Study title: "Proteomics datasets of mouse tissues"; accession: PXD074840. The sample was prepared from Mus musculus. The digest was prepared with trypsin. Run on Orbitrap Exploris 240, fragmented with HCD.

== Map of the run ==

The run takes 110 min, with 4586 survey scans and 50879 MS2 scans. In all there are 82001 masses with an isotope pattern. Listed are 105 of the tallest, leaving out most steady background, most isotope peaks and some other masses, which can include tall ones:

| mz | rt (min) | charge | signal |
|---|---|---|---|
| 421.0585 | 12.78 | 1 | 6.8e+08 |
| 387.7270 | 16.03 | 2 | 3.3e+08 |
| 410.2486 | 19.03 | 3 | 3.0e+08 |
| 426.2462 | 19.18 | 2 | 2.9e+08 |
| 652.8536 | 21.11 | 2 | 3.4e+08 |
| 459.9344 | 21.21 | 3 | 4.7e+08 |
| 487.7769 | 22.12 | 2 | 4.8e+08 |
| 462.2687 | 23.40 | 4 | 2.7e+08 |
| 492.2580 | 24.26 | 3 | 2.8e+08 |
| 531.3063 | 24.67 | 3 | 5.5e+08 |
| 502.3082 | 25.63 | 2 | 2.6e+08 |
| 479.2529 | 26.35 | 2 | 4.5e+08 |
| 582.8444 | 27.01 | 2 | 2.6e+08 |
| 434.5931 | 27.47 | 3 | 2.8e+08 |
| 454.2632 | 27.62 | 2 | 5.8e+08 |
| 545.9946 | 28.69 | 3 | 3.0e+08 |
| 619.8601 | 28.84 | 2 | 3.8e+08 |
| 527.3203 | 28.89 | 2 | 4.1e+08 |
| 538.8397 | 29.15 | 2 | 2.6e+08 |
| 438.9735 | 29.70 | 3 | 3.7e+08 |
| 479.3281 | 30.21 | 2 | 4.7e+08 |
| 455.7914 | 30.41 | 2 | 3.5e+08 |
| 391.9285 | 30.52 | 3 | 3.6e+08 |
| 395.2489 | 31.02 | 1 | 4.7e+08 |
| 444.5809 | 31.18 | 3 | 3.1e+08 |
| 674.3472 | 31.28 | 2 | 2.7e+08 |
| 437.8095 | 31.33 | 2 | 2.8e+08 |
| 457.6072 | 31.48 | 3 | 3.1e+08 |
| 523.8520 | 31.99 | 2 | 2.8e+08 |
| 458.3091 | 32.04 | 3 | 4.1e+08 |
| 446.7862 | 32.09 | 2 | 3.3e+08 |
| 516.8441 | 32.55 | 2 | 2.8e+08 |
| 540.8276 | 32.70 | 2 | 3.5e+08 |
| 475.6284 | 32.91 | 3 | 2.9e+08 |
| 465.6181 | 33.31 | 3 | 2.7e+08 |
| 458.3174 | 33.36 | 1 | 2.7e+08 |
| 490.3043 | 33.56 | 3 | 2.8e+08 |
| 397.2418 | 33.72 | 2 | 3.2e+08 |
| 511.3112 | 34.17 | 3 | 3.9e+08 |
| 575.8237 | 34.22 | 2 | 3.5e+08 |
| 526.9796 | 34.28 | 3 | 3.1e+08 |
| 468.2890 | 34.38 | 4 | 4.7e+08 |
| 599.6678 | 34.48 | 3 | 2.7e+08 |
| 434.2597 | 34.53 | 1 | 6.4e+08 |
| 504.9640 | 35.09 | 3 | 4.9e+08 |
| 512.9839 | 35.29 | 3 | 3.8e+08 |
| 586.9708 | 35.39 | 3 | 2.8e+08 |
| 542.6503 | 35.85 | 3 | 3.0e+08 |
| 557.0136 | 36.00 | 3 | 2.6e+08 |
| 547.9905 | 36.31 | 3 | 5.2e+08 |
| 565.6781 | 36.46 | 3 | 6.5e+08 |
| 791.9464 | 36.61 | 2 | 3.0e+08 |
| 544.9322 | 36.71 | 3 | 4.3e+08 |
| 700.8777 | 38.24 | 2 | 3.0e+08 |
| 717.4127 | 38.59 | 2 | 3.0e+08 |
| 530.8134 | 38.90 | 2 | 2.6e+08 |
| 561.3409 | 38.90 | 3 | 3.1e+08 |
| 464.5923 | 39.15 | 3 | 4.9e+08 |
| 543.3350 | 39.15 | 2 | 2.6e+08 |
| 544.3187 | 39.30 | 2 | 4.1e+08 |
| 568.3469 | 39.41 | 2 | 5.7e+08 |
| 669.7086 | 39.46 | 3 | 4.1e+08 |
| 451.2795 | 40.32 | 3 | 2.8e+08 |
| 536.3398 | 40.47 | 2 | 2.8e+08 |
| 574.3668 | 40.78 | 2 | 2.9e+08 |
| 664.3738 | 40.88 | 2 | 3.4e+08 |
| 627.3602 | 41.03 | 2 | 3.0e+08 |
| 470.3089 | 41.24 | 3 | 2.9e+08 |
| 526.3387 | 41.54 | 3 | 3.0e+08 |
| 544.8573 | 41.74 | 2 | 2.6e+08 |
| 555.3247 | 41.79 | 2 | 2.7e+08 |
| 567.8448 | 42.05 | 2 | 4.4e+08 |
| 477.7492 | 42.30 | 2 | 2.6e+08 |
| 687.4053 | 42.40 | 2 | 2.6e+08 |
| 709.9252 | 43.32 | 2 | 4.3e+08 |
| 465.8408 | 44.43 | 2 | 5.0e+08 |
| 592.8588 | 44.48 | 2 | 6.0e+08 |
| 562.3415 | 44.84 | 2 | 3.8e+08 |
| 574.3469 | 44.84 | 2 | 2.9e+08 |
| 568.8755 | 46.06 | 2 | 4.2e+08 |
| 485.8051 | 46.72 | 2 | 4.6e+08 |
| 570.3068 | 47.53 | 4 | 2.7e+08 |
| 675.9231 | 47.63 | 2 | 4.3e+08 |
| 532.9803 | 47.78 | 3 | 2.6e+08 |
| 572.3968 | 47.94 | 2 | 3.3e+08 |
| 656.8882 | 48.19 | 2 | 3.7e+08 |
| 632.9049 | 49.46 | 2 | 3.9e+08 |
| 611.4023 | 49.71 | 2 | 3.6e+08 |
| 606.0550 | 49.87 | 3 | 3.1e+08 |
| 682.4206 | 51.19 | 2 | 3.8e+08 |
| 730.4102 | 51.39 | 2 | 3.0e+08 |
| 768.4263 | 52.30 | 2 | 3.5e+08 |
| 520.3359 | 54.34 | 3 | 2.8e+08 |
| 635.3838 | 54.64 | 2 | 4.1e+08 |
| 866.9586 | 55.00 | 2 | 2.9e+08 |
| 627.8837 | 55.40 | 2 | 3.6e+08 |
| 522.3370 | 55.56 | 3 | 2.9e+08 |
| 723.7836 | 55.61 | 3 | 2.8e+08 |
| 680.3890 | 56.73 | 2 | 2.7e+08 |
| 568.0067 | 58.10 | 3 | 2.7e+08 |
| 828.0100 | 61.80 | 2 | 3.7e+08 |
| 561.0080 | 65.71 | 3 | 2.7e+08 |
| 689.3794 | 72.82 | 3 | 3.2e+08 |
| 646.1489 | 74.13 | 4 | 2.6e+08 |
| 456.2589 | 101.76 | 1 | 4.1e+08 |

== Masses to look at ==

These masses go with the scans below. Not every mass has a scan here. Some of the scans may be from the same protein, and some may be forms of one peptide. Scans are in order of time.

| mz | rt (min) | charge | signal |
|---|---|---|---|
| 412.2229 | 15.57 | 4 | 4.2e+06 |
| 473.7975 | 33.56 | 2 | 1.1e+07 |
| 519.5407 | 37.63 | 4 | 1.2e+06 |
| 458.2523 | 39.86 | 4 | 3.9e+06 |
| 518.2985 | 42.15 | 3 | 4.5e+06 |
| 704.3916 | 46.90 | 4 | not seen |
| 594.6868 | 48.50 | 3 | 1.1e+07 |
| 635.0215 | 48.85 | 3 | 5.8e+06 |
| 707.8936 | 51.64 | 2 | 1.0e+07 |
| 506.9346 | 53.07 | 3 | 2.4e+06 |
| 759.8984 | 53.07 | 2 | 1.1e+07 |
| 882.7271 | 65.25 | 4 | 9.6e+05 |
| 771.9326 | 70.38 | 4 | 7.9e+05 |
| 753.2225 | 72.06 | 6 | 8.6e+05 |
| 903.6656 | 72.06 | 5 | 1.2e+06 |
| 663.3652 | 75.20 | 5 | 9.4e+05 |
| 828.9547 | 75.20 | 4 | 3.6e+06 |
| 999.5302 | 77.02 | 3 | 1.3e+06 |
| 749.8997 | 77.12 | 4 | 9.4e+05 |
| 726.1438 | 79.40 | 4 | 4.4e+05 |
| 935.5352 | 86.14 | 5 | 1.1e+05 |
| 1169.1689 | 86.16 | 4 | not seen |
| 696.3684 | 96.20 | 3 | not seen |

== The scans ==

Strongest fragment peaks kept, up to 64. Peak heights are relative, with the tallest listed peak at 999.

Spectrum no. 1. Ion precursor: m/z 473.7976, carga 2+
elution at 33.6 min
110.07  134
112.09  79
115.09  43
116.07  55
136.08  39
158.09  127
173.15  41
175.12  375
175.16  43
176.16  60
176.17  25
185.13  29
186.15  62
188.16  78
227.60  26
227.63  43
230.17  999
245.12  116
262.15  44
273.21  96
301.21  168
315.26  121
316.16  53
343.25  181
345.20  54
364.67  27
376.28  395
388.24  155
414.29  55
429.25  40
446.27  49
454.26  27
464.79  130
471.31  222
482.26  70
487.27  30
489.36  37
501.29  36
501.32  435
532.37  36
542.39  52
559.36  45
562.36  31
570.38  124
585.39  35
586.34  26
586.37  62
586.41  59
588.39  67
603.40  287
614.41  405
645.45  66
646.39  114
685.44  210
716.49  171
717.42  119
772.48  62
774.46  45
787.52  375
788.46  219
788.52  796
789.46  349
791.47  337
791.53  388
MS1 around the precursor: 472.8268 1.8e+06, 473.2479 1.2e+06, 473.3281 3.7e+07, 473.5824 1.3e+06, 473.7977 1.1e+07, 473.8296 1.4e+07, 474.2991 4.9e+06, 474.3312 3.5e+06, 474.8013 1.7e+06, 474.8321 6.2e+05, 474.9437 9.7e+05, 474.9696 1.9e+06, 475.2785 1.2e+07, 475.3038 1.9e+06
Proposed sequence: [TMT6plex]-ASLLASR (confidence 99%)
Protein: Bile acid-CoA:amino acid N-acyltransferase (Baat, Q91X34)
Explained peaks: 112.09 (imm(R-NH3)) | 158.09 (y1-NH3) | 175.12 (y1) | 230.17 (whole tag) | 245.12 (y2-NH3) | 262.15 (y2) | 273.21 (a1) | 301.21 (b1) | 316.16 (y3-NH3) | 388.24 (b2) | 429.25 (y4-NH3) | 446.27 (y4) | 464.79 (prec-H2O²⁺) | 501.32 (b3) | 559.36 (y5) | 586.41 (a4) | 614.41 (b4) | 646.39 (y6) | 685.44 (b5) | 772.48 (b6)

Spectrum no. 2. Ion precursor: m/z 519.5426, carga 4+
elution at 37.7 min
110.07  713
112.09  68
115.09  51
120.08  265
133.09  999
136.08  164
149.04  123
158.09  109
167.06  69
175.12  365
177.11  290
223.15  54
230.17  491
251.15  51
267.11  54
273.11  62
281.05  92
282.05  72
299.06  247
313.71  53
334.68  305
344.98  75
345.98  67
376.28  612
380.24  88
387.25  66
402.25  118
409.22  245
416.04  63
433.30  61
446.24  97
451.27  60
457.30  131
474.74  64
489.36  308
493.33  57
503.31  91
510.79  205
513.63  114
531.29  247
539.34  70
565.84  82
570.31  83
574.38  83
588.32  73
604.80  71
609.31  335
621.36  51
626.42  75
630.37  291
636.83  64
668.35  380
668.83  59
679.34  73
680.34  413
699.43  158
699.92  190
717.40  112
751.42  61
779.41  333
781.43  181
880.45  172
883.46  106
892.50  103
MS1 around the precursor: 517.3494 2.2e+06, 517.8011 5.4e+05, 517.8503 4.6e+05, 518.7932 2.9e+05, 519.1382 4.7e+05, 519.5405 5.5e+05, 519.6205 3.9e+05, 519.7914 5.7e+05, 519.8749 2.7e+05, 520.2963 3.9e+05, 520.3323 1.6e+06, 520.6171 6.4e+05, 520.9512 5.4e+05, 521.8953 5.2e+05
Proposed sequence: [TMT6plex]-RDVM[Oxidation]NSPYQIHIK[TMT6plex] (confidence 99%)
Protein: Bile acid-CoA:amino acid N-acyltransferase (Baat, Q91X34)
Explained peaks: 110.07 (imm(H)) | 112.09 (imm(R-NH3)) | 136.08 (imm(Y)) | 230.17 (whole tag) | 251.15 (b2²⁺) | 313.71 (y3²⁺) | 376.28 (y1) | 474.74 (b6²⁺) | 489.36 (y2) | 604.80 (b8²⁺) | 626.42 (y3) | 668.83 (b9²⁺) | 779.41 (y11-NH3²⁺)

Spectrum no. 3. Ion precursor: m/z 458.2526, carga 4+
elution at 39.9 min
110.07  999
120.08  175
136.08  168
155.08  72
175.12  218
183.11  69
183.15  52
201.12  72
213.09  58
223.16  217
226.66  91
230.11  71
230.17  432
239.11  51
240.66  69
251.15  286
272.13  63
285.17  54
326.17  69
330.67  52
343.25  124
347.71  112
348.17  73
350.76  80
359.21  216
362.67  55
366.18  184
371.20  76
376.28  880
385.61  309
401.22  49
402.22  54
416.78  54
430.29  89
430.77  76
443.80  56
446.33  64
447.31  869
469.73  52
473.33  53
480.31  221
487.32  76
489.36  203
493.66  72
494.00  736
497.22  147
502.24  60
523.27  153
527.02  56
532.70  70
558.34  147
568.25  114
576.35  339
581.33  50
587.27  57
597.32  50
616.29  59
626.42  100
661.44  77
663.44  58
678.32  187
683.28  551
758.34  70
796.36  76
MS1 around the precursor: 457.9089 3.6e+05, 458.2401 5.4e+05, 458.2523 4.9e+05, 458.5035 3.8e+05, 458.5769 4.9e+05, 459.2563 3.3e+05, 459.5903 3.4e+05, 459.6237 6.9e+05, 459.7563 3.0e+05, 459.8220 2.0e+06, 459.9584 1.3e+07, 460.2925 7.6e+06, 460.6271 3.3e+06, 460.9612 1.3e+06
Compared with scan 2, this peptide measures about 245.16 Da lighter. Shared peaks include that scan's y1, y2 and y3.
Proposed sequence: RDVMNSPYQIHIK[TMT6plex] (confidence 99%)
Protein: Bile acid-CoA:amino acid N-acyltransferase (Baat, Q91X34)
Explained peaks: 110.07 (imm(H)) | 136.08 (imm(Y)) | 230.17 (whole tag) | 272.13 (b2) | 371.20 (b3) | 376.28 (y1) | 489.36 (y2) | 502.24 (b4) | 616.29 (b5) | 626.42 (y3)

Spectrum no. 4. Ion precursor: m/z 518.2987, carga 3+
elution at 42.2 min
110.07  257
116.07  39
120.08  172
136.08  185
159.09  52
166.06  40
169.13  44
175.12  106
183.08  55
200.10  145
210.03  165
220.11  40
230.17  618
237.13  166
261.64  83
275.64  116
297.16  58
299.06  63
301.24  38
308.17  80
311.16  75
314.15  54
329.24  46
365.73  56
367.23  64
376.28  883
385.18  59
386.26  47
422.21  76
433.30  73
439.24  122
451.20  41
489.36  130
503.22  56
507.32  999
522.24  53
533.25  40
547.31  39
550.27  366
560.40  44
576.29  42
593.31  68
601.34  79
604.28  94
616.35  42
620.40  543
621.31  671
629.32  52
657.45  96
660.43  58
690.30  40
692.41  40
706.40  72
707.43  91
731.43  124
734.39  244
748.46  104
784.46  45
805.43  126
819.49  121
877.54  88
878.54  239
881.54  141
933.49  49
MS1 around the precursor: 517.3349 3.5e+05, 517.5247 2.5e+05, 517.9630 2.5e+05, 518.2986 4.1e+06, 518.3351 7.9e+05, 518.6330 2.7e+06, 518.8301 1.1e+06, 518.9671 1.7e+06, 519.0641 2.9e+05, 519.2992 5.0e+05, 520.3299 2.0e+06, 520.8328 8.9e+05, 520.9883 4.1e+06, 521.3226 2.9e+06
Proposed sequence: VHANQAIAQLMK[TMT6plex] (confidence 99%)
Protein: Bile acid-CoA:amino acid N-acyltransferase (Baat, Q91X34)
Explained peaks: 110.07 (imm(H)) | 200.10 (int. QA) | 230.17 (whole tag) | 237.13 (b2) | 275.64 (b5²⁺) | 308.17 (b3) | 311.16 (b6²⁺) | 314.15 (int. ANQ) | 376.28 (y1) | 385.18 (int. ANQA) | 422.21 (b4) | 451.20 (int. HANQ) | 507.32 (y2) | 533.25 (b5-NH3) | 550.27 (b5) | 593.31 (a6) | 604.28 (b6-NH3) | 620.40 (y3) | 621.31 (b6) | 706.40 (a7) | 731.43 (y4-NH3) | 734.39 (b7) | 748.46 (y4) | 805.43 (b8) | 819.49 (y5) | 933.49 (b9)

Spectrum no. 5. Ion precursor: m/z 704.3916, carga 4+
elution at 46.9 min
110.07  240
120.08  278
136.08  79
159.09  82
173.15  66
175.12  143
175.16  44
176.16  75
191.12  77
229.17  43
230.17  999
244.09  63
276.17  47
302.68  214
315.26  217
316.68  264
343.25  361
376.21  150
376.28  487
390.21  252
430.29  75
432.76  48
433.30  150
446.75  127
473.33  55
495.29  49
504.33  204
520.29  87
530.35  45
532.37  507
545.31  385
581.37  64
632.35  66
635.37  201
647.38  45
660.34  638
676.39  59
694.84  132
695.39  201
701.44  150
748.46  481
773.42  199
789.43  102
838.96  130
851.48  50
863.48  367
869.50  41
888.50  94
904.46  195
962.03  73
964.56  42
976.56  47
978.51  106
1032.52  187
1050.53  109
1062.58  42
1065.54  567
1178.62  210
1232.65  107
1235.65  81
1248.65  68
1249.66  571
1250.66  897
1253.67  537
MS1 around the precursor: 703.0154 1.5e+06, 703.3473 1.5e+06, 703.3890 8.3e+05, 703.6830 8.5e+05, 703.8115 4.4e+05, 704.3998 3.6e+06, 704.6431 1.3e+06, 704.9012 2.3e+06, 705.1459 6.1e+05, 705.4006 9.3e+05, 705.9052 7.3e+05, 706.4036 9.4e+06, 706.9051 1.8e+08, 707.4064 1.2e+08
Proposed sequence: [TMT6plex]-AHGHFLFVVGEDDK[TMT6plex]NLNSK[TMT6plex] (confidence 99%)
Protein: Bile acid-CoA:amino acid N-acyltransferase (Baat, Q91X34)
Explained peaks: 110.07 (imm(H)) | 120.08 (imm(F)) | 230.17 (whole tag) | 316.68 (b4²⁺) | 376.28 (y1) | 390.21 (b5²⁺) | 446.75 (b6²⁺) | 495.29 (b3) | 520.29 (b7²⁺) | 581.37 (y6²⁺) | 632.35 (b4) | 789.43 (y10²⁺) | 838.96 (y11²⁺) | 888.50 (y12²⁺) | 962.03 (y13²⁺)
Apparently also in the isolation window: [TMT6plex]-ISDDLMQK[TMT6plex] (2+), giving 430.29 (b2) | 504.33 (y2) | 545.31 (b3) | 635.37 (y3) | 660.34 (b4) | 748.46 (y4) | 773.42 (b5) | 863.48 (y5) | 904.46 (b6) | 978.51 (y6) | 1032.52 (b7) | 1065.54 (y7)

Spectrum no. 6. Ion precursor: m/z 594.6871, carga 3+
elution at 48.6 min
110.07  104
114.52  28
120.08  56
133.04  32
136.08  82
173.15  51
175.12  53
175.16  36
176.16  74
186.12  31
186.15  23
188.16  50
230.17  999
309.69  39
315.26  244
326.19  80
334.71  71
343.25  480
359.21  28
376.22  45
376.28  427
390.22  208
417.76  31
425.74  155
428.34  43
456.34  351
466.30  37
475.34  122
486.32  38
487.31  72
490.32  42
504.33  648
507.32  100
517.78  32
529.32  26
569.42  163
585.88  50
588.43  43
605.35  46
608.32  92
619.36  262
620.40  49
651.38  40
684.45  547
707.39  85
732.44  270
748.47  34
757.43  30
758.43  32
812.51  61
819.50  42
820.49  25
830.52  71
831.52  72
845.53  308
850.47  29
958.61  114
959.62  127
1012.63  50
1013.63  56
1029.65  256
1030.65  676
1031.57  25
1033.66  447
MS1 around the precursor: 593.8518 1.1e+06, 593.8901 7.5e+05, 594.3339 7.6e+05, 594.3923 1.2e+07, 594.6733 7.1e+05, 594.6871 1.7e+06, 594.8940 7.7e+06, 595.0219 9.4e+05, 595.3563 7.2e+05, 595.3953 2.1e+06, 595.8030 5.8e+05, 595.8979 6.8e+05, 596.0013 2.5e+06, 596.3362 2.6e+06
Against scan 4, the neutral mass is about 229.17 Da heavier. The peaks in common include that scan's y1, y2, y3 and y5. Moved by the same mass, divided by the ion's charge: that scan's b2 to 466.30, b4 to 651.38, b5²⁺ to 390.22, b6 to 850.47, b6²⁺ to 425.74.
Proposed sequence: [TMT6plex]-VHANQAIAQLMK[TMT6plex] (confidence 90%)
Protein: Bile acid-CoA:amino acid N-acyltransferase (Baat, Q91X34)
Explained peaks: 110.07 (imm(H)) | 230.17 (whole tag) | 326.19 (b4²⁺) | 376.28 (y1) | 390.22 (b5²⁺) | 425.74 (b6²⁺) | 466.30 (b2) | 507.32 (y2) | 620.40 (y3) | 651.38 (b4) | 819.50 (y5) | 850.47 (b6)

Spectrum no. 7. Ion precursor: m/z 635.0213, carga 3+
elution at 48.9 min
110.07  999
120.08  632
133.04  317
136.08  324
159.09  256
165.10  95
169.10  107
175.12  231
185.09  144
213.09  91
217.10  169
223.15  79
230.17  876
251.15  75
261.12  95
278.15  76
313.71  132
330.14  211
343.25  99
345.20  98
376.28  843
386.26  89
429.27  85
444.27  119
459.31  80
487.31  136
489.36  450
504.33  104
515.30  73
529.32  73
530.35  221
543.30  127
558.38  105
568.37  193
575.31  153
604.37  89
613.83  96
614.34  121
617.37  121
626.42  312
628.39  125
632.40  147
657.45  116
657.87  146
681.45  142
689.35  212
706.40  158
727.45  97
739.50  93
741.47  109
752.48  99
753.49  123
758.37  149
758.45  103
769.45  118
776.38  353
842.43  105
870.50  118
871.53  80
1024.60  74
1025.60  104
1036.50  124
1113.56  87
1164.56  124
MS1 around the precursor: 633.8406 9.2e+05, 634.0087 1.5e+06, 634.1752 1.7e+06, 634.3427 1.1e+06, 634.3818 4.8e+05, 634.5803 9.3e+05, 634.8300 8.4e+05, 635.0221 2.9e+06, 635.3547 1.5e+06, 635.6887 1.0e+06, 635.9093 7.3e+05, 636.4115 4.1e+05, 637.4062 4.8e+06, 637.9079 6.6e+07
Against scan 3, this peptide measures about 73.06 Da heavier. The peaks in common include that scan's y1, y2 and y3. Shifted by that mass: that scan's b2 to 345.20 (b1 here), b3 to 444.27 (b2 here), b4 to 575.31 (b3 here), b5 to 689.35 (b4 here).
Proposed sequence: [TMT6plex]-DVMNSPYQIHIK[TMT6plex] (confidence 99%)
Protein: Bile acid-CoA:amino acid N-acyltransferase (Baat, Q91X34)
Explained peaks: 110.07 (imm(H)) | 136.08 (imm(Y)) | 230.17 (whole tag) | 313.71 (y3²⁺) | 345.20 (b1) | 376.28 (y1) | 444.27 (b2) | 489.36 (y2) | 575.31 (b3) | 626.42 (y3) | 689.35 (b4) | 739.50 (y4) | 758.37 (b5-H2O) | 776.38 (b5) | 1036.50 (b7) | 1164.56 (b8)

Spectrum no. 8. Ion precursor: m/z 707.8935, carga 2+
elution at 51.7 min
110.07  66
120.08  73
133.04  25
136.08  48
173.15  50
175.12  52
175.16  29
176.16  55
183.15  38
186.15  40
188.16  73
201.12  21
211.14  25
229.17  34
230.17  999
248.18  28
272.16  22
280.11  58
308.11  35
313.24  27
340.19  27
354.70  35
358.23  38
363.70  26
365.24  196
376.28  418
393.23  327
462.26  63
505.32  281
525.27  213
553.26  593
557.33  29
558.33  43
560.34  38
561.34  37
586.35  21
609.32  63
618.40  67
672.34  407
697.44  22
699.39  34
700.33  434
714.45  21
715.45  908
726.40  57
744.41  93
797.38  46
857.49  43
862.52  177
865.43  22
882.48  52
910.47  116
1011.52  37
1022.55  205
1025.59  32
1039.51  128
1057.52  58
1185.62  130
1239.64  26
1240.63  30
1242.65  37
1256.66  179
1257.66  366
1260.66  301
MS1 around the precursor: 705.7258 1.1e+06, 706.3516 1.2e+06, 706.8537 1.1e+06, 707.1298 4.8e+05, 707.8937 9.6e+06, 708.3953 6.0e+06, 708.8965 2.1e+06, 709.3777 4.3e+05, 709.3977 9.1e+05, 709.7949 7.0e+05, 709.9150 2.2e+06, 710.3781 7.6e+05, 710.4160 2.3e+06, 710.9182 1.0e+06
Proposed sequence: [TMT6plex]-YC[Carbamidomethyl]FPIEK[TMT6plex] (confidence 99%)
Protein: Bile acid-CoA:amino acid N-acyltransferase (Baat, Q91X34)
Explained peaks: 120.08 (imm(F)) | 133.04 (imm(C(cam))) | 136.08 (imm(Y)) | 183.15 (int. PI-CO) | 211.14 (int. PI) | 230.17 (whole tag) | 280.11 (int. C[Carbamidomethyl]F-CO) | 308.11 (int. C[Carbamidomethyl]F) | 340.19 (int. PIE) | 358.23 (y4²⁺) | 365.24 (a1) | 376.28 (y1) | 393.23 (b1) | 505.32 (y2) | 525.27 (a2) | 553.26 (b2) | 618.40 (y3) | 672.34 (a3) | 697.44 (y4-H2O) | 699.39 (prec-NH3²⁺) | 700.33 (b3) | 715.45 (y4) | 797.38 (b4) | 862.52 (y5) | 910.47 (b5) | 1011.52 (a6) | 1022.55 (y6) | 1039.51 (b6)

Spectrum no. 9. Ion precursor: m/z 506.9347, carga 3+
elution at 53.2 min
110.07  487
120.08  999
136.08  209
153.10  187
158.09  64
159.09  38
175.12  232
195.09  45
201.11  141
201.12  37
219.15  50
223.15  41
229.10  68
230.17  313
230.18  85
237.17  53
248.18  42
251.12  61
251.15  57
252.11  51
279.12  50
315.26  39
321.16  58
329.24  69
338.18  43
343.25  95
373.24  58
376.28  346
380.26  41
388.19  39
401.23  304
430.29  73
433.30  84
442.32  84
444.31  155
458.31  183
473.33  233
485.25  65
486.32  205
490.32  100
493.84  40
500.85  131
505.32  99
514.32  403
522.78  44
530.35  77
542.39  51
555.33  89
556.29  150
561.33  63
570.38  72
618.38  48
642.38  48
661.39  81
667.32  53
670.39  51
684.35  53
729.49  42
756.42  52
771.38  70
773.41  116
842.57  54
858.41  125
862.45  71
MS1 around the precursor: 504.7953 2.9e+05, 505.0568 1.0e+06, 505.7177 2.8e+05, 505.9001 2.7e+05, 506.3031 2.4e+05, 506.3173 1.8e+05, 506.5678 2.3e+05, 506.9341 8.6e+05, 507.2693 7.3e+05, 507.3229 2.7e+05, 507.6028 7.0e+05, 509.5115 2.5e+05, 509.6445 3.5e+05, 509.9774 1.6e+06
Proposed sequence: [TMT6plex]-GNLFSSQAFYR (confidence 99%)
Protein: Bile acid-CoA:amino acid N-acyltransferase (Baat, Q91X34)
Explained peaks: 120.08 (imm(F)) | 136.08 (imm(Y)) | 158.09 (y1-NH3) | 175.12 (y1) | 230.17 (whole tag) | 321.16 (y2-NH3) | 338.18 (y2) | 373.24 (a2) | 401.23 (b2) | 485.25 (y3) | 486.32 (a3) | 514.32 (b3) | 556.29 (y4) | 661.39 (b4) | 667.32 (y5-NH3) | 684.35 (y5) | 771.38 (y6) | 858.41 (y7)

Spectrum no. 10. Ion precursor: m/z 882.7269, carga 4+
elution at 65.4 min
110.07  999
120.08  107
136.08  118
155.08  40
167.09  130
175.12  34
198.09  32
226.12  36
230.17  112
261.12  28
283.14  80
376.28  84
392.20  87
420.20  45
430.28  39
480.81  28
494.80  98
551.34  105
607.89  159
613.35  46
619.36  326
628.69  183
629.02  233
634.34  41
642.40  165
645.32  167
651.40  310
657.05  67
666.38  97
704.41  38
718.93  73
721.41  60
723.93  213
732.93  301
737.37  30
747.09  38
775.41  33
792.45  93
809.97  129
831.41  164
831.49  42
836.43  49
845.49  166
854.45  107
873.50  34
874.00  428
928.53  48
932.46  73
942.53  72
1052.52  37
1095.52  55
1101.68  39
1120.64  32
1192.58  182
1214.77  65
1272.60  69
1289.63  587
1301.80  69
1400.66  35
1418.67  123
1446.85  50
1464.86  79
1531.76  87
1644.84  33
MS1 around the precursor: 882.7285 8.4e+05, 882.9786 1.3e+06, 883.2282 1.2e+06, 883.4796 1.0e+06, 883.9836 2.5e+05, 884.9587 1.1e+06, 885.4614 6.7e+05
Proposed sequence: [TMT6plex]-K[TMT6plex]NWTLLSYPGAGHLIEPPYTPLC[Carbamidomethyl]QASR (confidence 99%)
Protein: Bile acid-CoA:amino acid N-acyltransferase (Baat, Q91X34)
Explained peaks: 110.07 (imm(H)) | 136.08 (imm(Y)) | 155.08 (int. PG) | 175.12 (y1) | 226.12 (int. PGA) | 230.17 (whole tag) | 261.12 (int. YP) | 283.14 (int. PGAG) | 420.20 (int. PGAGH) | 494.80 (b4²⁺) | 551.34 (b5²⁺) | 607.89 (b6²⁺) | 628.69 (b13³⁺) | 629.02 (b13³⁺+i) | 642.40 (b7-H2O²⁺) | 645.32 (y11²⁺) | 651.40 (b7²⁺) | 666.38 (b14³⁺) | 723.93 (b8-H2O²⁺) | 732.93 (b8²⁺) | 747.09 (b16³⁺) | 809.97 (b10²⁺) | 831.41 (y7) | 845.49 (b11²⁺) | 874.00 (b12²⁺) | 932.46 (y8) | 942.53 (b13²⁺) | 1095.52 (y9) | 1101.68 (b5) | 1192.58 (y10) | 1214.77 (b6) | 1272.60 (y11-NH3) | 1289.63 (y11) | 1301.80 (b7) | 1400.66 (y12-H2O) | 1418.67 (y12) | 1446.85 (b8-H2O) | 1464.86 (b8) | 1531.76 (y13) | 1644.84 (y14)

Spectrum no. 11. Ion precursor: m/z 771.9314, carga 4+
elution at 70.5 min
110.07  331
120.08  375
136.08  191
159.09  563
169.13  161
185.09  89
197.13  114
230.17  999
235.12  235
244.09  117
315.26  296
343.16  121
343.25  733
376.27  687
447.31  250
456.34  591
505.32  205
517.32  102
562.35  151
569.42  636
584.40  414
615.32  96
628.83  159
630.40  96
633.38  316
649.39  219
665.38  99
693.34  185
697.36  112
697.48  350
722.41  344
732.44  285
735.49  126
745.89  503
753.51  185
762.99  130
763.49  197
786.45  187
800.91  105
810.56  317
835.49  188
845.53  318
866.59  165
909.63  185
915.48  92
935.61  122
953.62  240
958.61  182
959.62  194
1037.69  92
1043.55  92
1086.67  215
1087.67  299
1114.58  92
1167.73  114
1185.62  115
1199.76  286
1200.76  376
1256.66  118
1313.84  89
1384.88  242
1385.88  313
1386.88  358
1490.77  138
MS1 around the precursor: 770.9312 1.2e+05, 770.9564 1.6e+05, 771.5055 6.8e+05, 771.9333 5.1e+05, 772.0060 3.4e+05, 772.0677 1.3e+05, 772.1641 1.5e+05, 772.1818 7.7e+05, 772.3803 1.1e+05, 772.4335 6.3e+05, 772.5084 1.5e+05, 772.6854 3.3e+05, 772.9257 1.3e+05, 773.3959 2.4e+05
Proposed sequence: [TMT6plex]-ILIPSLSWGGEVIPHAAAQEHSWK[TMT6plex] (confidence 99%)
Protein: Bile acid-CoA:amino acid N-acyltransferase (Baat, Q91X34)
Explained peaks: 110.07 (imm(H)) | 159.09 (imm(W)) | 185.09 (int. PS) | 230.17 (whole tag) | 235.12 (int. PH) | 244.09 (int. GGE) | 315.26 (a1) | 343.16 (int. GGEV) | 343.25 (b1) | 376.27 (y1) | 456.34 (b2) | 562.35 (y2) | 569.42 (b3) | 628.83 (y9²⁺) | 649.39 (y3) | 697.36 (y10²⁺) | 735.49 (b5-H2O) | 745.89 (y11²⁺) | 753.51 (b5) | 786.45 (y4) | 866.59 (b6) | 915.48 (y5) | 935.61 (b7-H2O) | 953.62 (b7) | 1043.55 (y6) | 1114.58 (y7) | 1185.62 (y8) | 1256.66 (y9) | 1490.77 (y11)

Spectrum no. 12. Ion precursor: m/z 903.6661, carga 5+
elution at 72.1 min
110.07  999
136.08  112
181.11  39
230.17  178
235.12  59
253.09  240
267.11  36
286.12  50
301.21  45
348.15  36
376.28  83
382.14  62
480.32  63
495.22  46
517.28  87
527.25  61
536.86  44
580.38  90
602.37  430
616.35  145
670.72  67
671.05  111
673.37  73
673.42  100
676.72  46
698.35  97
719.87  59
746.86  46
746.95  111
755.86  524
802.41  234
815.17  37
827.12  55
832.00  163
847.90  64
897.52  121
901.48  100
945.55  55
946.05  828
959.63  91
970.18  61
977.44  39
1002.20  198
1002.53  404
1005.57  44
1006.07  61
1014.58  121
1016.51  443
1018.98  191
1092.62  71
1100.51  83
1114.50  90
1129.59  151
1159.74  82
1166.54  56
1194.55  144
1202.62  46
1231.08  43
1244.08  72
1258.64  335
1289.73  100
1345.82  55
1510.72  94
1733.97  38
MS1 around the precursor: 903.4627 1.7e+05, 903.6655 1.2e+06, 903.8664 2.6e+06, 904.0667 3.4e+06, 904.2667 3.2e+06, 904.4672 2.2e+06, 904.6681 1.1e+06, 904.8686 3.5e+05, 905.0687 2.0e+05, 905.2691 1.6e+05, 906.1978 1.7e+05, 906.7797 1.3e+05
Proposed sequence: [TMT6plex]-ASEVGEVDLEHDPSLGGDYMGVHPMGLFWSLK[TMT6plex]PEK[TMT6plex] (confidence 99%)
Protein: Bile acid-CoA:amino acid N-acyltransferase (Baat, Q91X34)
Explained peaks: 110.07 (imm(H)) | 136.08 (imm(Y)) | 230.17 (whole tag) | 235.12 (int. HP) | 253.09 (int. HD) | 267.11 (int. EH) | 286.12 (int. PMG) | 301.21 (b1) | 376.28 (y1) | 382.14 (int. EHD) | 480.32 (y4²⁺) | 495.22 (int. DLEH) | 517.28 (b3) | 527.25 (int. PSLGGD) | 536.86 (y5²⁺) | 580.38 (y6²⁺) | 602.37 (y3) | 616.35 (b4) | 673.37 (b5) | 673.42 (y7²⁺) | 676.72 (y13³⁺) | 698.35 (b11²⁺) | 746.86 (b12-H2O²⁺) | 746.95 (y8²⁺) | 755.86 (b12²⁺) | 802.41 (b6) | 832.00 (y10²⁺) | 847.90 (b14²⁺) | 897.52 (y11²⁺) | 901.48 (b7) | 946.05 (y12²⁺) | 959.63 (y4) | 1002.20 (y23³⁺) | 1002.53 (y23³⁺+i) | 1005.57 (y13-H2O²⁺) | 1006.07 (y13-H2O²⁺+i) | 1014.58 (y13²⁺) | 1016.51 (b8) | 1018.98 (b18²⁺) | 1092.62 (y15²⁺) | 1100.51 (b19²⁺) | 1129.59 (b9) | 1159.74 (y6) | 1194.55 (b21²⁺) | 1244.08 (b22²⁺) | 1258.64 (b10) | 1345.82 (y7) | 1510.72 (b12)

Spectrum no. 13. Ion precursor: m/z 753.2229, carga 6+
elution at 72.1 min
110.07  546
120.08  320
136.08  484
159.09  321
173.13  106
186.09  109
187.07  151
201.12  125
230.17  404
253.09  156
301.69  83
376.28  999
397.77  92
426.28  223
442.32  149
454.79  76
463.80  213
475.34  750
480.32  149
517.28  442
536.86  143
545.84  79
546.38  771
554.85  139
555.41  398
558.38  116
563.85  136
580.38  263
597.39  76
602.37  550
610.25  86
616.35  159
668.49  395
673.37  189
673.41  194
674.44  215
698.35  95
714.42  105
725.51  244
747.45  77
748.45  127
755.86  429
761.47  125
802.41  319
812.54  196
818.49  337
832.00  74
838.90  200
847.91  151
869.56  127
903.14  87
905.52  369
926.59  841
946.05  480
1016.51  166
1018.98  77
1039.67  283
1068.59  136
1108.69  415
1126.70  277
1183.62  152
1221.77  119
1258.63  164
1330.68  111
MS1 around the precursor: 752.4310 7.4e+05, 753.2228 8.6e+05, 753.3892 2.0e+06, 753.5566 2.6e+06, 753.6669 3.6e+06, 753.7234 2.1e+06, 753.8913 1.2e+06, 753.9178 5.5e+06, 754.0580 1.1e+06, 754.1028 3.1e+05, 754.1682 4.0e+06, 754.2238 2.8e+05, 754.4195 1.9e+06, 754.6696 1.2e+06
Same neutral mass as scan 12, at another charge and at about the same time. The peaks in common include that scan's y1, y3, y4²⁺, y5²⁺, y6²⁺, y7²⁺, y10²⁺ and y12²⁺.
Proposed sequence: [TMT6plex]-ASEVGEVDLEHDPSLGGDYMGVHPMGLFWSLK[TMT6plex]PEK[TMT6plex] (confidence 99%)
Protein: Bile acid-CoA:amino acid N-acyltransferase (Baat, Q91X34)
Explained peaks: 110.07 (imm(H)) | 120.08 (imm(F)) | 136.08 (imm(Y)) | 159.09 (imm(W)) | 173.13 (int. SL-CO) | 187.07 (int. GE) | 201.12 (int. SL) | 230.17 (whole tag) | 253.09 (int. HD) | 301.69 (y3²⁺) | 376.28 (y1) | 480.32 (y4²⁺) | 517.28 (b3) | 536.86 (y5²⁺) | 558.38 (int. SLK[TMT6plex]) | 580.38 (y6²⁺) | 602.37 (y3) | 616.35 (b4) | 673.37 (b5) | 673.41 (y7²⁺) | 698.35 (b11²⁺) | 755.86 (b12²⁺) | 802.41 (b6) | 832.00 (y10²⁺) | 838.90 (b14-H2O²⁺) | 847.91 (b14²⁺) | 903.14 (y20³⁺) | 946.05 (y12²⁺) | 1016.51 (b8) | 1018.98 (b18²⁺) | 1258.63 (b10)
Apparently also in the isolation window: [TMT6plex]-VLILGSGGLSIGQAGEFDYSGSQAVK[TMT6plex] (4+), giving 442.32 (b2) | 475.34 (y2) | 546.38 (y3) | 555.41 (b3) | 668.49 (b4) | 674.44 (y4) | 725.51 (b5) | 761.47 (y5) | 812.54 (b6) | 818.49 (y6) | 869.56 (b7) | 905.52 (y7) | 926.59 (b8) | 1039.67 (b9) | 1068.59 (y8) | 1126.70 (b10) | 1183.62 (y9) | 1330.68 (y10)

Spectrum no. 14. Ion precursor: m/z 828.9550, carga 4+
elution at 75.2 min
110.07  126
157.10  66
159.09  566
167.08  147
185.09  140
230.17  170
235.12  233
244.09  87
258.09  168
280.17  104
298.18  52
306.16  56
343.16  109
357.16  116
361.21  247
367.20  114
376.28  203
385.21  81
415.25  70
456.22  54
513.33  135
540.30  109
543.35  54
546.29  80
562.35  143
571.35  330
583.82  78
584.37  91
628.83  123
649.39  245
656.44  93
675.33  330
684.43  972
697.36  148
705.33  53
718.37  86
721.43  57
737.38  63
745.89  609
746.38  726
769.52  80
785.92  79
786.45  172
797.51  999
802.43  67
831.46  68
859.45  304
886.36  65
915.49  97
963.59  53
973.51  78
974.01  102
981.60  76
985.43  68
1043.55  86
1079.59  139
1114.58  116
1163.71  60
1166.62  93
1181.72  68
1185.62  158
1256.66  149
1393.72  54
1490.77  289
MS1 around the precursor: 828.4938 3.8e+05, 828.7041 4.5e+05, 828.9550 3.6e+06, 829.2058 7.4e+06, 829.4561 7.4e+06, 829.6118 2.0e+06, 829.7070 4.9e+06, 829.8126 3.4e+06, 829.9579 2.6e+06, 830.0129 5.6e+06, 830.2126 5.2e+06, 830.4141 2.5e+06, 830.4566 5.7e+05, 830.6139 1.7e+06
Against scan 11, the neutral mass is about 228.09 Da heavier. Recurring here: that scan's y6, y7, y8, y9, y9²⁺, y10²⁺, y11 and y11²⁺. Shifted by that mass: that scan's b1 to 571.35 (b3 here), b2 to 684.43 (b4 here), b3 to 797.51 (b5 here), b5 to 981.60 (b7 here), b7 to 1181.72 (b9 here).
Proposed sequence: [TMT6plex]-MPILIPSLSWGGEVIPHAAAQEHSWK[TMT6plex] (confidence 99%)
Protein: Bile acid-CoA:amino acid N-acyltransferase (Baat, Q91X34)
Explained peaks: 110.07 (imm(H)) | 157.10 (int. PS-CO) | 159.09 (imm(W)) | 167.08 (int. PS-H2O) | 185.09 (int. PS) | 230.17 (whole tag) | 235.12 (int. PH) | 244.09 (int. GGE) | 280.17 (int. IPS-H2O) | 298.18 (int. IPS) | 306.16 (int. PHA) | 343.16 (int. GGEV) | 361.21 (b1) | 376.28 (y1) | 385.21 (int. PSLS) | 543.35 (a3) | 562.35 (y2) | 571.35 (b3) | 628.83 (y9²⁺) | 649.39 (y3) | 656.44 (a4) | 684.43 (b4) | 697.36 (y10²⁺) | 737.38 (y11-NH3²⁺) | 745.89 (y11²⁺) | 769.52 (a5) | 786.45 (y4) | 797.51 (b5) | 802.43 (y12²⁺) | 915.49 (y5) | 963.59 (b7-H2O) | 973.51 (y16²⁺) | 974.01 (y16²⁺+i) | 981.60 (b7) | 1043.55 (y6) | 1114.58 (y7) | 1163.71 (b9-H2O) | 1181.72 (b9) | 1185.62 (y8) | 1256.66 (y9) | 1393.72 (y10) | 1490.77 (y11)
Apparently also in the isolation window: [TMT6plex]-GQMEAIPC[Carbamidomethyl]VVGDEEVWTSDIQYQLSPFNHAHK[TMT6plex] (5+), giving 415.25 (b2) | 513.33 (y2) | 546.29 (b3) | 584.37 (y3) | 675.33 (b4) | 721.43 (y4) | 859.45 (b6) | 1079.59 (y7) | 1166.62 (y8)

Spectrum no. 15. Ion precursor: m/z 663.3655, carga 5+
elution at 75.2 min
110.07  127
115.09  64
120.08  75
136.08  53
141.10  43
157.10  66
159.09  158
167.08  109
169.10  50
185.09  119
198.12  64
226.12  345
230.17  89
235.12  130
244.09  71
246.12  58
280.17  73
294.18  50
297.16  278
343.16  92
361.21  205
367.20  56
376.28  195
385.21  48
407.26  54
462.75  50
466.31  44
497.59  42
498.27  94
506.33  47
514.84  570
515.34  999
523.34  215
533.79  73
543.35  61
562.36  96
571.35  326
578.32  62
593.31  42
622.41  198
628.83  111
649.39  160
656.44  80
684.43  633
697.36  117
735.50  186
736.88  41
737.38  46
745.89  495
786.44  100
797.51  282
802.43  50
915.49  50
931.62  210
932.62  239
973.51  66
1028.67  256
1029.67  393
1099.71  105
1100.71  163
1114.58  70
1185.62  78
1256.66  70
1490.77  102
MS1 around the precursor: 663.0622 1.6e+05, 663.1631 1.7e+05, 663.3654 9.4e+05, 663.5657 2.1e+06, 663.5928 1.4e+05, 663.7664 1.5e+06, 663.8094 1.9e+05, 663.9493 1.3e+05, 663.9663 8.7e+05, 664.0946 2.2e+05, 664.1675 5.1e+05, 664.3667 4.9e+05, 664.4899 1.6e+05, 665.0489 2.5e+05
Same neutral mass as scan 14, in a different charge state and at about the same time. Shared peaks include scan 14's y8, y9, y9²⁺, y10²⁺, y11, y11²⁺, y12²⁺ and y16²⁺.
Proposed sequence: [TMT6plex]-MPILIPSLSWGGEVIPHAAAQEHSWK[TMT6plex] (confidence 99%)
Protein: Bile acid-CoA:amino acid N-acyltransferase (Baat, Q91X34)
Explained peaks: 110.07 (imm(H)) | 159.09 (imm(W)) | 230.17 (whole tag) | 244.09 (int. GGE) | 343.16 (int. GGEV) | 361.21 (b1) | 376.28 (y1) | 385.21 (int. PSLS) | 497.59 (y11³⁺) | 543.35 (a3) | 562.36 (y2) | 571.35 (b3) | 593.31 (y8²⁺) | 628.83 (y9²⁺) | 649.39 (y3) | 656.44 (a4) | 684.43 (b4) | 697.36 (y10²⁺) | 736.88 (y11-H2O²⁺) | 737.38 (y11-H2O²⁺+i) | 745.89 (y11²⁺) | 786.44 (y4) | 797.51 (b5) | 802.43 (y12²⁺) | 915.49 (y5) | 973.51 (y16²⁺) | 1114.58 (y7) | 1185.62 (y8) | 1256.66 (y9) | 1490.77 (y11)

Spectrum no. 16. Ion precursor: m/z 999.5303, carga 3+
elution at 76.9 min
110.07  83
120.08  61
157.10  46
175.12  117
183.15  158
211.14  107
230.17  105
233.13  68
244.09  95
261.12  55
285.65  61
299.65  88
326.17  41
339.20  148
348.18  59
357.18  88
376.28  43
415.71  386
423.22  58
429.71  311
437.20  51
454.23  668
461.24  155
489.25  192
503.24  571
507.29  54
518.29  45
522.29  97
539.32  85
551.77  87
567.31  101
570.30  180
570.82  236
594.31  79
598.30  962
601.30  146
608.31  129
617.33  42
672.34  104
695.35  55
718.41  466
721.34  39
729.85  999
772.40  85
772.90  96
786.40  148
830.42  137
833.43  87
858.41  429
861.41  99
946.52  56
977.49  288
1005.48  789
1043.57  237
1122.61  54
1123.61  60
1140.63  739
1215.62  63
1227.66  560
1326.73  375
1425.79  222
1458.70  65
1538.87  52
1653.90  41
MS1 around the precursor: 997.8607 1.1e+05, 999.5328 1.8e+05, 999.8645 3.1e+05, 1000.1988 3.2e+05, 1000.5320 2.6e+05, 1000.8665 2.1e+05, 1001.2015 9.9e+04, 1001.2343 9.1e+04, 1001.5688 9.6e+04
Proposed sequence: [TMT6plex]-AC[Carbamidomethyl]HPYFPLQDIVVSPPLDSLTLER (confidence 99%)
Protein: Bile acid-CoA:amino acid N-acyltransferase (Baat, Q91X34)
Explained peaks: 110.07 (imm(H)) | 120.08 (imm(F)) | 175.12 (y1) | 183.15 (int. PL-CO) | 211.14 (int. PL) | 230.17 (whole tag) | 233.13 (int. PY-CO) | 244.09 (int. QD) | 261.12 (int. PY) | 299.65 (b3²⁺) | 326.17 (int. PLD) | 339.20 (int. PLQ) | 348.18 (b4²⁺) | 357.18 (int. LQD) | 423.22 (int. PPLD) | 429.71 (b5²⁺) | 454.23 (int. PLQD) | 461.24 (b2) | 503.24 (b6²⁺) | 518.29 (y4) | 522.29 (y9²⁺) | 551.77 (b7²⁺) | 567.31 (int. PLQDI) | 570.30 (a3) | 570.82 (y10²⁺) | 598.30 (b3) | 608.31 (b8²⁺) | 672.34 (b9²⁺) | 695.35 (b4) | 718.41 (y6) | 721.34 (b10-NH3²⁺) | 729.85 (b10²⁺) | 786.40 (b11²⁺) | 830.42 (a5) | 833.43 (y7) | 858.41 (b5) | 946.52 (y8) | 977.49 (a6) | 1005.48 (b6) | 1043.57 (y9) | 1122.61 (y10-H2O) | 1123.61 (y10-NH3) | 1140.63 (y10) | 1215.62 (b8) | 1227.66 (y11) | 1326.73 (y12) | 1425.79 (y13) | 1458.70 (b10) | 1538.87 (y14) | 1653.90 (y15)

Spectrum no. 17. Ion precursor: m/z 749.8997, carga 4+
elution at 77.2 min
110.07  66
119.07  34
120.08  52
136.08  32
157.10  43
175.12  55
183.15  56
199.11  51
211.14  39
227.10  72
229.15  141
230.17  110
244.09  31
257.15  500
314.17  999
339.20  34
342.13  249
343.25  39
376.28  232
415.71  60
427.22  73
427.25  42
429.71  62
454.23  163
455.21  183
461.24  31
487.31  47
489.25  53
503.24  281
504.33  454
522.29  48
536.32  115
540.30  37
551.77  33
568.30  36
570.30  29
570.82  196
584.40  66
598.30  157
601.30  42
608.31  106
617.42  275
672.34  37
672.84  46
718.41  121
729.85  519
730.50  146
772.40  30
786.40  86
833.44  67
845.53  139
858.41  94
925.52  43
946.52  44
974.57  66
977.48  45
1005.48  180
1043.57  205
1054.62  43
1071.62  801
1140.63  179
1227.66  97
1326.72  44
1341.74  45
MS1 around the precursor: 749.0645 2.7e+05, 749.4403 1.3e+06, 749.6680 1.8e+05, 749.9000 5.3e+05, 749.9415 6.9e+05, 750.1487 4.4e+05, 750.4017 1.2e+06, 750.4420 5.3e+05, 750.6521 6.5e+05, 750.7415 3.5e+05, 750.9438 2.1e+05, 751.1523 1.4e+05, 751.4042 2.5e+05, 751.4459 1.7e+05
The same neutral mass as scan 16, at another charge and at about the same time. Recurring here: that scan's y7, y8, y9, y9²⁺, y10, y10²⁺, y11 and y12.
Proposed sequence: [TMT6plex]-AC[Carbamidomethyl]HPYFPLQDIVVSPPLDSLTLER (confidence 99%)
Protein: Bile acid-CoA:amino acid N-acyltransferase (Baat, Q91X34)
Explained peaks: 110.07 (imm(H)) | 120.08 (imm(F)) | 136.08 (imm(Y)) | 175.12 (y1) | 230.17 (whole tag) | 339.20 (int. PLQ) | 427.25 (int. DIVV) | 429.71 (b5²⁺) | 454.23 (int. PLQD) | 461.24 (b2) | 503.24 (b6²⁺) | 522.29 (y9²⁺) | 551.77 (b7²⁺) | 570.30 (a3) | 570.82 (y10²⁺) | 598.30 (b3) | 608.31 (b8²⁺) | 672.34 (b9²⁺) | 672.84 (b9²⁺+i) | 718.41 (y6) | 729.85 (b10²⁺) | 786.40 (b11²⁺) | 833.44 (y7) | 858.41 (b5) | 946.52 (y8) | 977.48 (a6) | 1005.48 (b6) | 1043.57 (y9) | 1140.63 (y10) | 1227.66 (y11) | 1326.72 (y12)

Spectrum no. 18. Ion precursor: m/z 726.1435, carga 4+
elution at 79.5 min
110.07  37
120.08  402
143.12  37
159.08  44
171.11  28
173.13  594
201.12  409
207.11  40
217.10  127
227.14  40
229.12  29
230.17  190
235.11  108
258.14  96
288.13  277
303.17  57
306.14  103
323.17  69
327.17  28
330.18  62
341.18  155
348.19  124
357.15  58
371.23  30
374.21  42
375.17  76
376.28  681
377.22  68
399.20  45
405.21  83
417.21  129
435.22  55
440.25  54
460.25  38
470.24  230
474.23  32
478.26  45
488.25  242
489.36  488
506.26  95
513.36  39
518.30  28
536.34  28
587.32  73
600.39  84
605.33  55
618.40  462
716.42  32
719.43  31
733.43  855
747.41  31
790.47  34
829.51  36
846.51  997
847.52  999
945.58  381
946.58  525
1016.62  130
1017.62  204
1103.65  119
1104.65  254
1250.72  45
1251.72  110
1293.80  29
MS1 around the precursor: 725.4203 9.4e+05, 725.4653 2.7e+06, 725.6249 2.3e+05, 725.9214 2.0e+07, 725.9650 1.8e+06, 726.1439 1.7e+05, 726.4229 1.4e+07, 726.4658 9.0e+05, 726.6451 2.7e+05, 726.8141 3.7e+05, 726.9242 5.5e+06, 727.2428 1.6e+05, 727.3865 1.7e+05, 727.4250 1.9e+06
Proposed sequence: [TMT6plex]-GFATLALAYWNYDDLPSRLEK[TMT6plex] (confidence 90%)
Protein: Bile acid-CoA:amino acid N-acyltransferase (Baat, Q91X34)
Explained peaks: 120.08 (imm(F)) | 230.17 (whole tag) | 376.28 (y1) | 536.34 (y7²⁺) | 600.39 (y3-H2O) | 618.40 (y3) | 719.43 (b5) | 790.47 (b6)

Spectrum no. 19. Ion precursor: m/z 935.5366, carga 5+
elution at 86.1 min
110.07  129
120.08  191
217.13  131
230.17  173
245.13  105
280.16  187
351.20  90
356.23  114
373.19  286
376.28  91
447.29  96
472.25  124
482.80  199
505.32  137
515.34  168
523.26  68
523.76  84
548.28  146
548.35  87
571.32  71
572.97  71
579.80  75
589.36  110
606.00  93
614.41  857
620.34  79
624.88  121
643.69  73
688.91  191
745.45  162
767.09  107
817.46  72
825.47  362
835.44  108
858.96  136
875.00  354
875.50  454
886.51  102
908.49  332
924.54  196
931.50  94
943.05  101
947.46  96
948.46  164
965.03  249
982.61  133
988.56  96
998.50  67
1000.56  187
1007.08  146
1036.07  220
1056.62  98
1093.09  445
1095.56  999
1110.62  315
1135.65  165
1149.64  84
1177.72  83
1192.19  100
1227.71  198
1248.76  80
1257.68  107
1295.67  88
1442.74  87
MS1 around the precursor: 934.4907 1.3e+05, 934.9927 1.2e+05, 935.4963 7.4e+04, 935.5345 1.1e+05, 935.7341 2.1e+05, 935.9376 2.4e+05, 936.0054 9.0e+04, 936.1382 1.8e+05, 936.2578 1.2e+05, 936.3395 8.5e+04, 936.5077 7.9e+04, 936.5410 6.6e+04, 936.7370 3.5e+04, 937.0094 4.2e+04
Proposed sequence: [TMT6plex]-LTAVPLSALVDEPVHIQVTGLAPFQVVC[Carbamidomethyl]LQASLK[TMT6plex]DEK[TMT6plex] (confidence 99%)
Protein: Bile acid-CoA:amino acid N-acyltransferase (Baat, Q91X34)
Explained peaks: 110.07 (imm(H)) | 120.08 (imm(F)) | 217.13 (int. PF-CO) | 230.17 (whole tag) | 245.13 (int. PF) | 373.19 (int. PFQ) | 376.28 (y1) | 472.25 (int. PFQV) | 505.32 (y2) | 515.34 (b3) | 571.32 (int. PFQVV) | 589.36 (y6²⁺) | 614.41 (b4) | 620.34 (y3) | 624.88 (y7²⁺) | 688.91 (y8²⁺) | 745.45 (y9²⁺) | 825.47 (y10²⁺) | 875.00 (y11²⁺) | 875.50 (y11²⁺+i) | 886.51 (b15²⁺) | 924.54 (y12²⁺) | 943.05 (b16²⁺) | 982.61 (b8) | 988.56 (y13²⁺) | 1007.08 (b17²⁺) | 1056.62 (b18²⁺) | 1110.62 (y15²⁺) | 1135.65 (b20²⁺) | 1177.72 (y6) | 1192.19 (b21²⁺) | 1227.71 (b22²⁺) | 1248.76 (y7)

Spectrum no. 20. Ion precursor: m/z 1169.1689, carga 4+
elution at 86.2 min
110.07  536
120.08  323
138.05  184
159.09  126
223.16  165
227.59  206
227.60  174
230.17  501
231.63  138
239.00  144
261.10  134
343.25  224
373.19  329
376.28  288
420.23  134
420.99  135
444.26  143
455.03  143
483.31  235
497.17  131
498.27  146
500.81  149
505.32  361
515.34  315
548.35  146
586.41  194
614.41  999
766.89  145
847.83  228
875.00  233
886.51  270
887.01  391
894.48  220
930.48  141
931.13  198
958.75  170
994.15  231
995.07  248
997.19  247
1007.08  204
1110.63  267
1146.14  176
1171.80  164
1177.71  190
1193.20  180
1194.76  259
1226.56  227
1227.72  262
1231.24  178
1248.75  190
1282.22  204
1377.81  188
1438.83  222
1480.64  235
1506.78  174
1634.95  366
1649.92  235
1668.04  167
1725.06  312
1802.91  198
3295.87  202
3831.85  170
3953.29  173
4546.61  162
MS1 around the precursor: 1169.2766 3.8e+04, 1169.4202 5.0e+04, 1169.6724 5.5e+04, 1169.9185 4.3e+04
Same neutral mass as scan 19, at another charge and at about the same time. Shared peaks include that scan's b17²⁺, b22²⁺, y1, y2, y6, y7, y11²⁺ and y15²⁺.
Proposed sequence: [TMT6plex]-LTAVPLSALVDEPVHIQVTGLAPFQVVC[Carbamidomethyl]LQASLK[TMT6plex]DEK[TMT6plex] (confidence 90%)
Protein: Bile acid-CoA:amino acid N-acyltransferase (Baat, Q91X34)
Explained peaks: 110.07 (imm(H)) | 120.08 (imm(F)) | 230.17 (whole tag) | 343.25 (b1) | 373.19 (int. PFQ) | 376.28 (y1) | 505.32 (y2) | 515.34 (b3) | 586.41 (a4) | 614.41 (b4) | 875.00 (y11²⁺) | 886.51 (b15²⁺) | 887.01 (b15²⁺+i) | 1007.08 (b17²⁺) | 1110.63 (y15²⁺) | 1146.14 (y16²⁺) | 1177.71 (y6) | 1194.76 (b10) | 1227.72 (b22²⁺) | 1248.75 (y7) | 1438.83 (b12) | 1634.95 (b14) | 1649.92 (y10)

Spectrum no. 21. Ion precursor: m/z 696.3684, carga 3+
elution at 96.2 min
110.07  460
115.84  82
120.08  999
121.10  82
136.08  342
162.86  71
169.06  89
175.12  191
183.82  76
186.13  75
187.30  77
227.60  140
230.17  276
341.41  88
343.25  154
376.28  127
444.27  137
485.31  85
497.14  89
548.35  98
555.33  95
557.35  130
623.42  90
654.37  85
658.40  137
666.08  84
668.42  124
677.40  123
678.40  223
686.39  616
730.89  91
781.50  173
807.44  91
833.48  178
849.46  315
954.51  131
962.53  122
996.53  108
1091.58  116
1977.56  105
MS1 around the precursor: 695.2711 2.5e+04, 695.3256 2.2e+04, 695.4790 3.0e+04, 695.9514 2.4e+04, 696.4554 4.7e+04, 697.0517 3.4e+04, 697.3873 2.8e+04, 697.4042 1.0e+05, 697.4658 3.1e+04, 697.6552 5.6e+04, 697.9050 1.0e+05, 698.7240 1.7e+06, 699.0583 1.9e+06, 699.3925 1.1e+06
Proposed sequence: [TMT6plex]-VDLEYFEEGVEFLLR (confidence 99%)
Protein: Bile acid-CoA:amino acid N-acyltransferase (Baat, Q91X34)
Explained peaks: 120.08 (imm(F)) | 136.08 (imm(Y)) | 175.12 (y1) | 230.17 (whole tag) | 444.27 (b2) | 548.35 (y4) | 557.35 (b3) | 658.40 (a4) | 677.40 (y5) | 686.39 (b4) | 833.48 (y7) | 849.46 (b5) | 962.53 (y8) | 996.53 (b6) | 1091.58 (y9)

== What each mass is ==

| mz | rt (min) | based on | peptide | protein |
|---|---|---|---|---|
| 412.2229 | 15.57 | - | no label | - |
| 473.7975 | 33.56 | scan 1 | [TMT6plex]-ASLLASR | Baat |
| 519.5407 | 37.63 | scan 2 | [TMT6plex]-RDVM[Oxidation]NSPYQIHIK[TMT6plex] | Baat |
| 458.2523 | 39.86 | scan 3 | RDVMNSPYQIHIK[TMT6plex] | Baat |
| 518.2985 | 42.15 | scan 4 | VHANQAIAQLMK[TMT6plex] | Baat |
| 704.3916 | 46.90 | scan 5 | [TMT6plex]-AHGHFLFVVGEDDK[TMT6plex]NLNSK[TMT6plex] | Baat |
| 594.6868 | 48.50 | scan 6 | [TMT6plex]-VHANQAIAQLMK[TMT6plex] | Baat |
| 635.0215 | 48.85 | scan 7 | [TMT6plex]-DVMNSPYQIHIK[TMT6plex] | Baat |
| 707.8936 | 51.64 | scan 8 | [TMT6plex]-YC[Carbamidomethyl]FPIEK[TMT6plex] | Baat |
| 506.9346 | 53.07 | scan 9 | [TMT6plex]-GNLFSSQAFYR | Baat |
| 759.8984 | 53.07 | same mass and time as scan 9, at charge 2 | [TMT6plex]-GNLFSSQAFYR | Baat |
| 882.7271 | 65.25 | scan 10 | [TMT6plex]-K[TMT6plex]NWTLLSYPGAGHLIEPPYTPLC[Carbamidomethyl]QASR | Baat |
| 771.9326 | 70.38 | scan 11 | [TMT6plex]-ILIPSLSWGGEVIPHAAAQEHSWK[TMT6plex] | Baat |
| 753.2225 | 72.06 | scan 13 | [TMT6plex]-ASEVGEVDLEHDPSLGGDYMGVHPMGLFWSLK[TMT6plex]PEK[TMT6plex] | Baat |
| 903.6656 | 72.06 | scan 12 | [TMT6plex]-ASEVGEVDLEHDPSLGGDYMGVHPMGLFWSLK[TMT6plex]PEK[TMT6plex] | Baat |
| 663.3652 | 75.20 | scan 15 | [TMT6plex]-MPILIPSLSWGGEVIPHAAAQEHSWK[TMT6plex] | Baat |
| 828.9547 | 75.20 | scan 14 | [TMT6plex]-MPILIPSLSWGGEVIPHAAAQEHSWK[TMT6plex] | Baat |
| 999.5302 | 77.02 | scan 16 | [TMT6plex]-AC[Carbamidomethyl]HPYFPLQDIVVSPPLDSLTLER | Baat |
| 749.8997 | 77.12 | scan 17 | [TMT6plex]-AC[Carbamidomethyl]HPYFPLQDIVVSPPLDSLTLER | Baat |
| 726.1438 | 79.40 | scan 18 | [TMT6plex]-GFATLALAYWNYDDLPSRLEK[TMT6plex] | Baat |
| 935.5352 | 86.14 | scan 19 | [TMT6plex]-LTAVPLSALVDEPVHIQVTGLAPFQVVC[Carbamidomethyl]LQASLK[TMT6plex]DEK[TMT6plex] | Baat |
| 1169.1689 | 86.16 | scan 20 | [TMT6plex]-LTAVPLSALVDEPVHIQVTGLAPFQVVC[Carbamidomethyl]LQASLK[TMT6plex]DEK[TMT6plex] | Baat |
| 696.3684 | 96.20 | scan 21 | [TMT6plex]-VDLEYFEEGVEFLLR | Baat |

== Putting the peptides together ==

- Scans 1, 2, 3, 4, 5, 6, 7, 8, 9, 10, 11, 12, 13, 14, 15, 16, 17, 18, 19, 20 and 21: 15 peptides of Bile acid-CoA:amino acid N-acyltransferase (Baat, Q91X34). These scans cover residues 4-86, 94-130, 178-220, 309-346 and 350-402 of its 420 residues.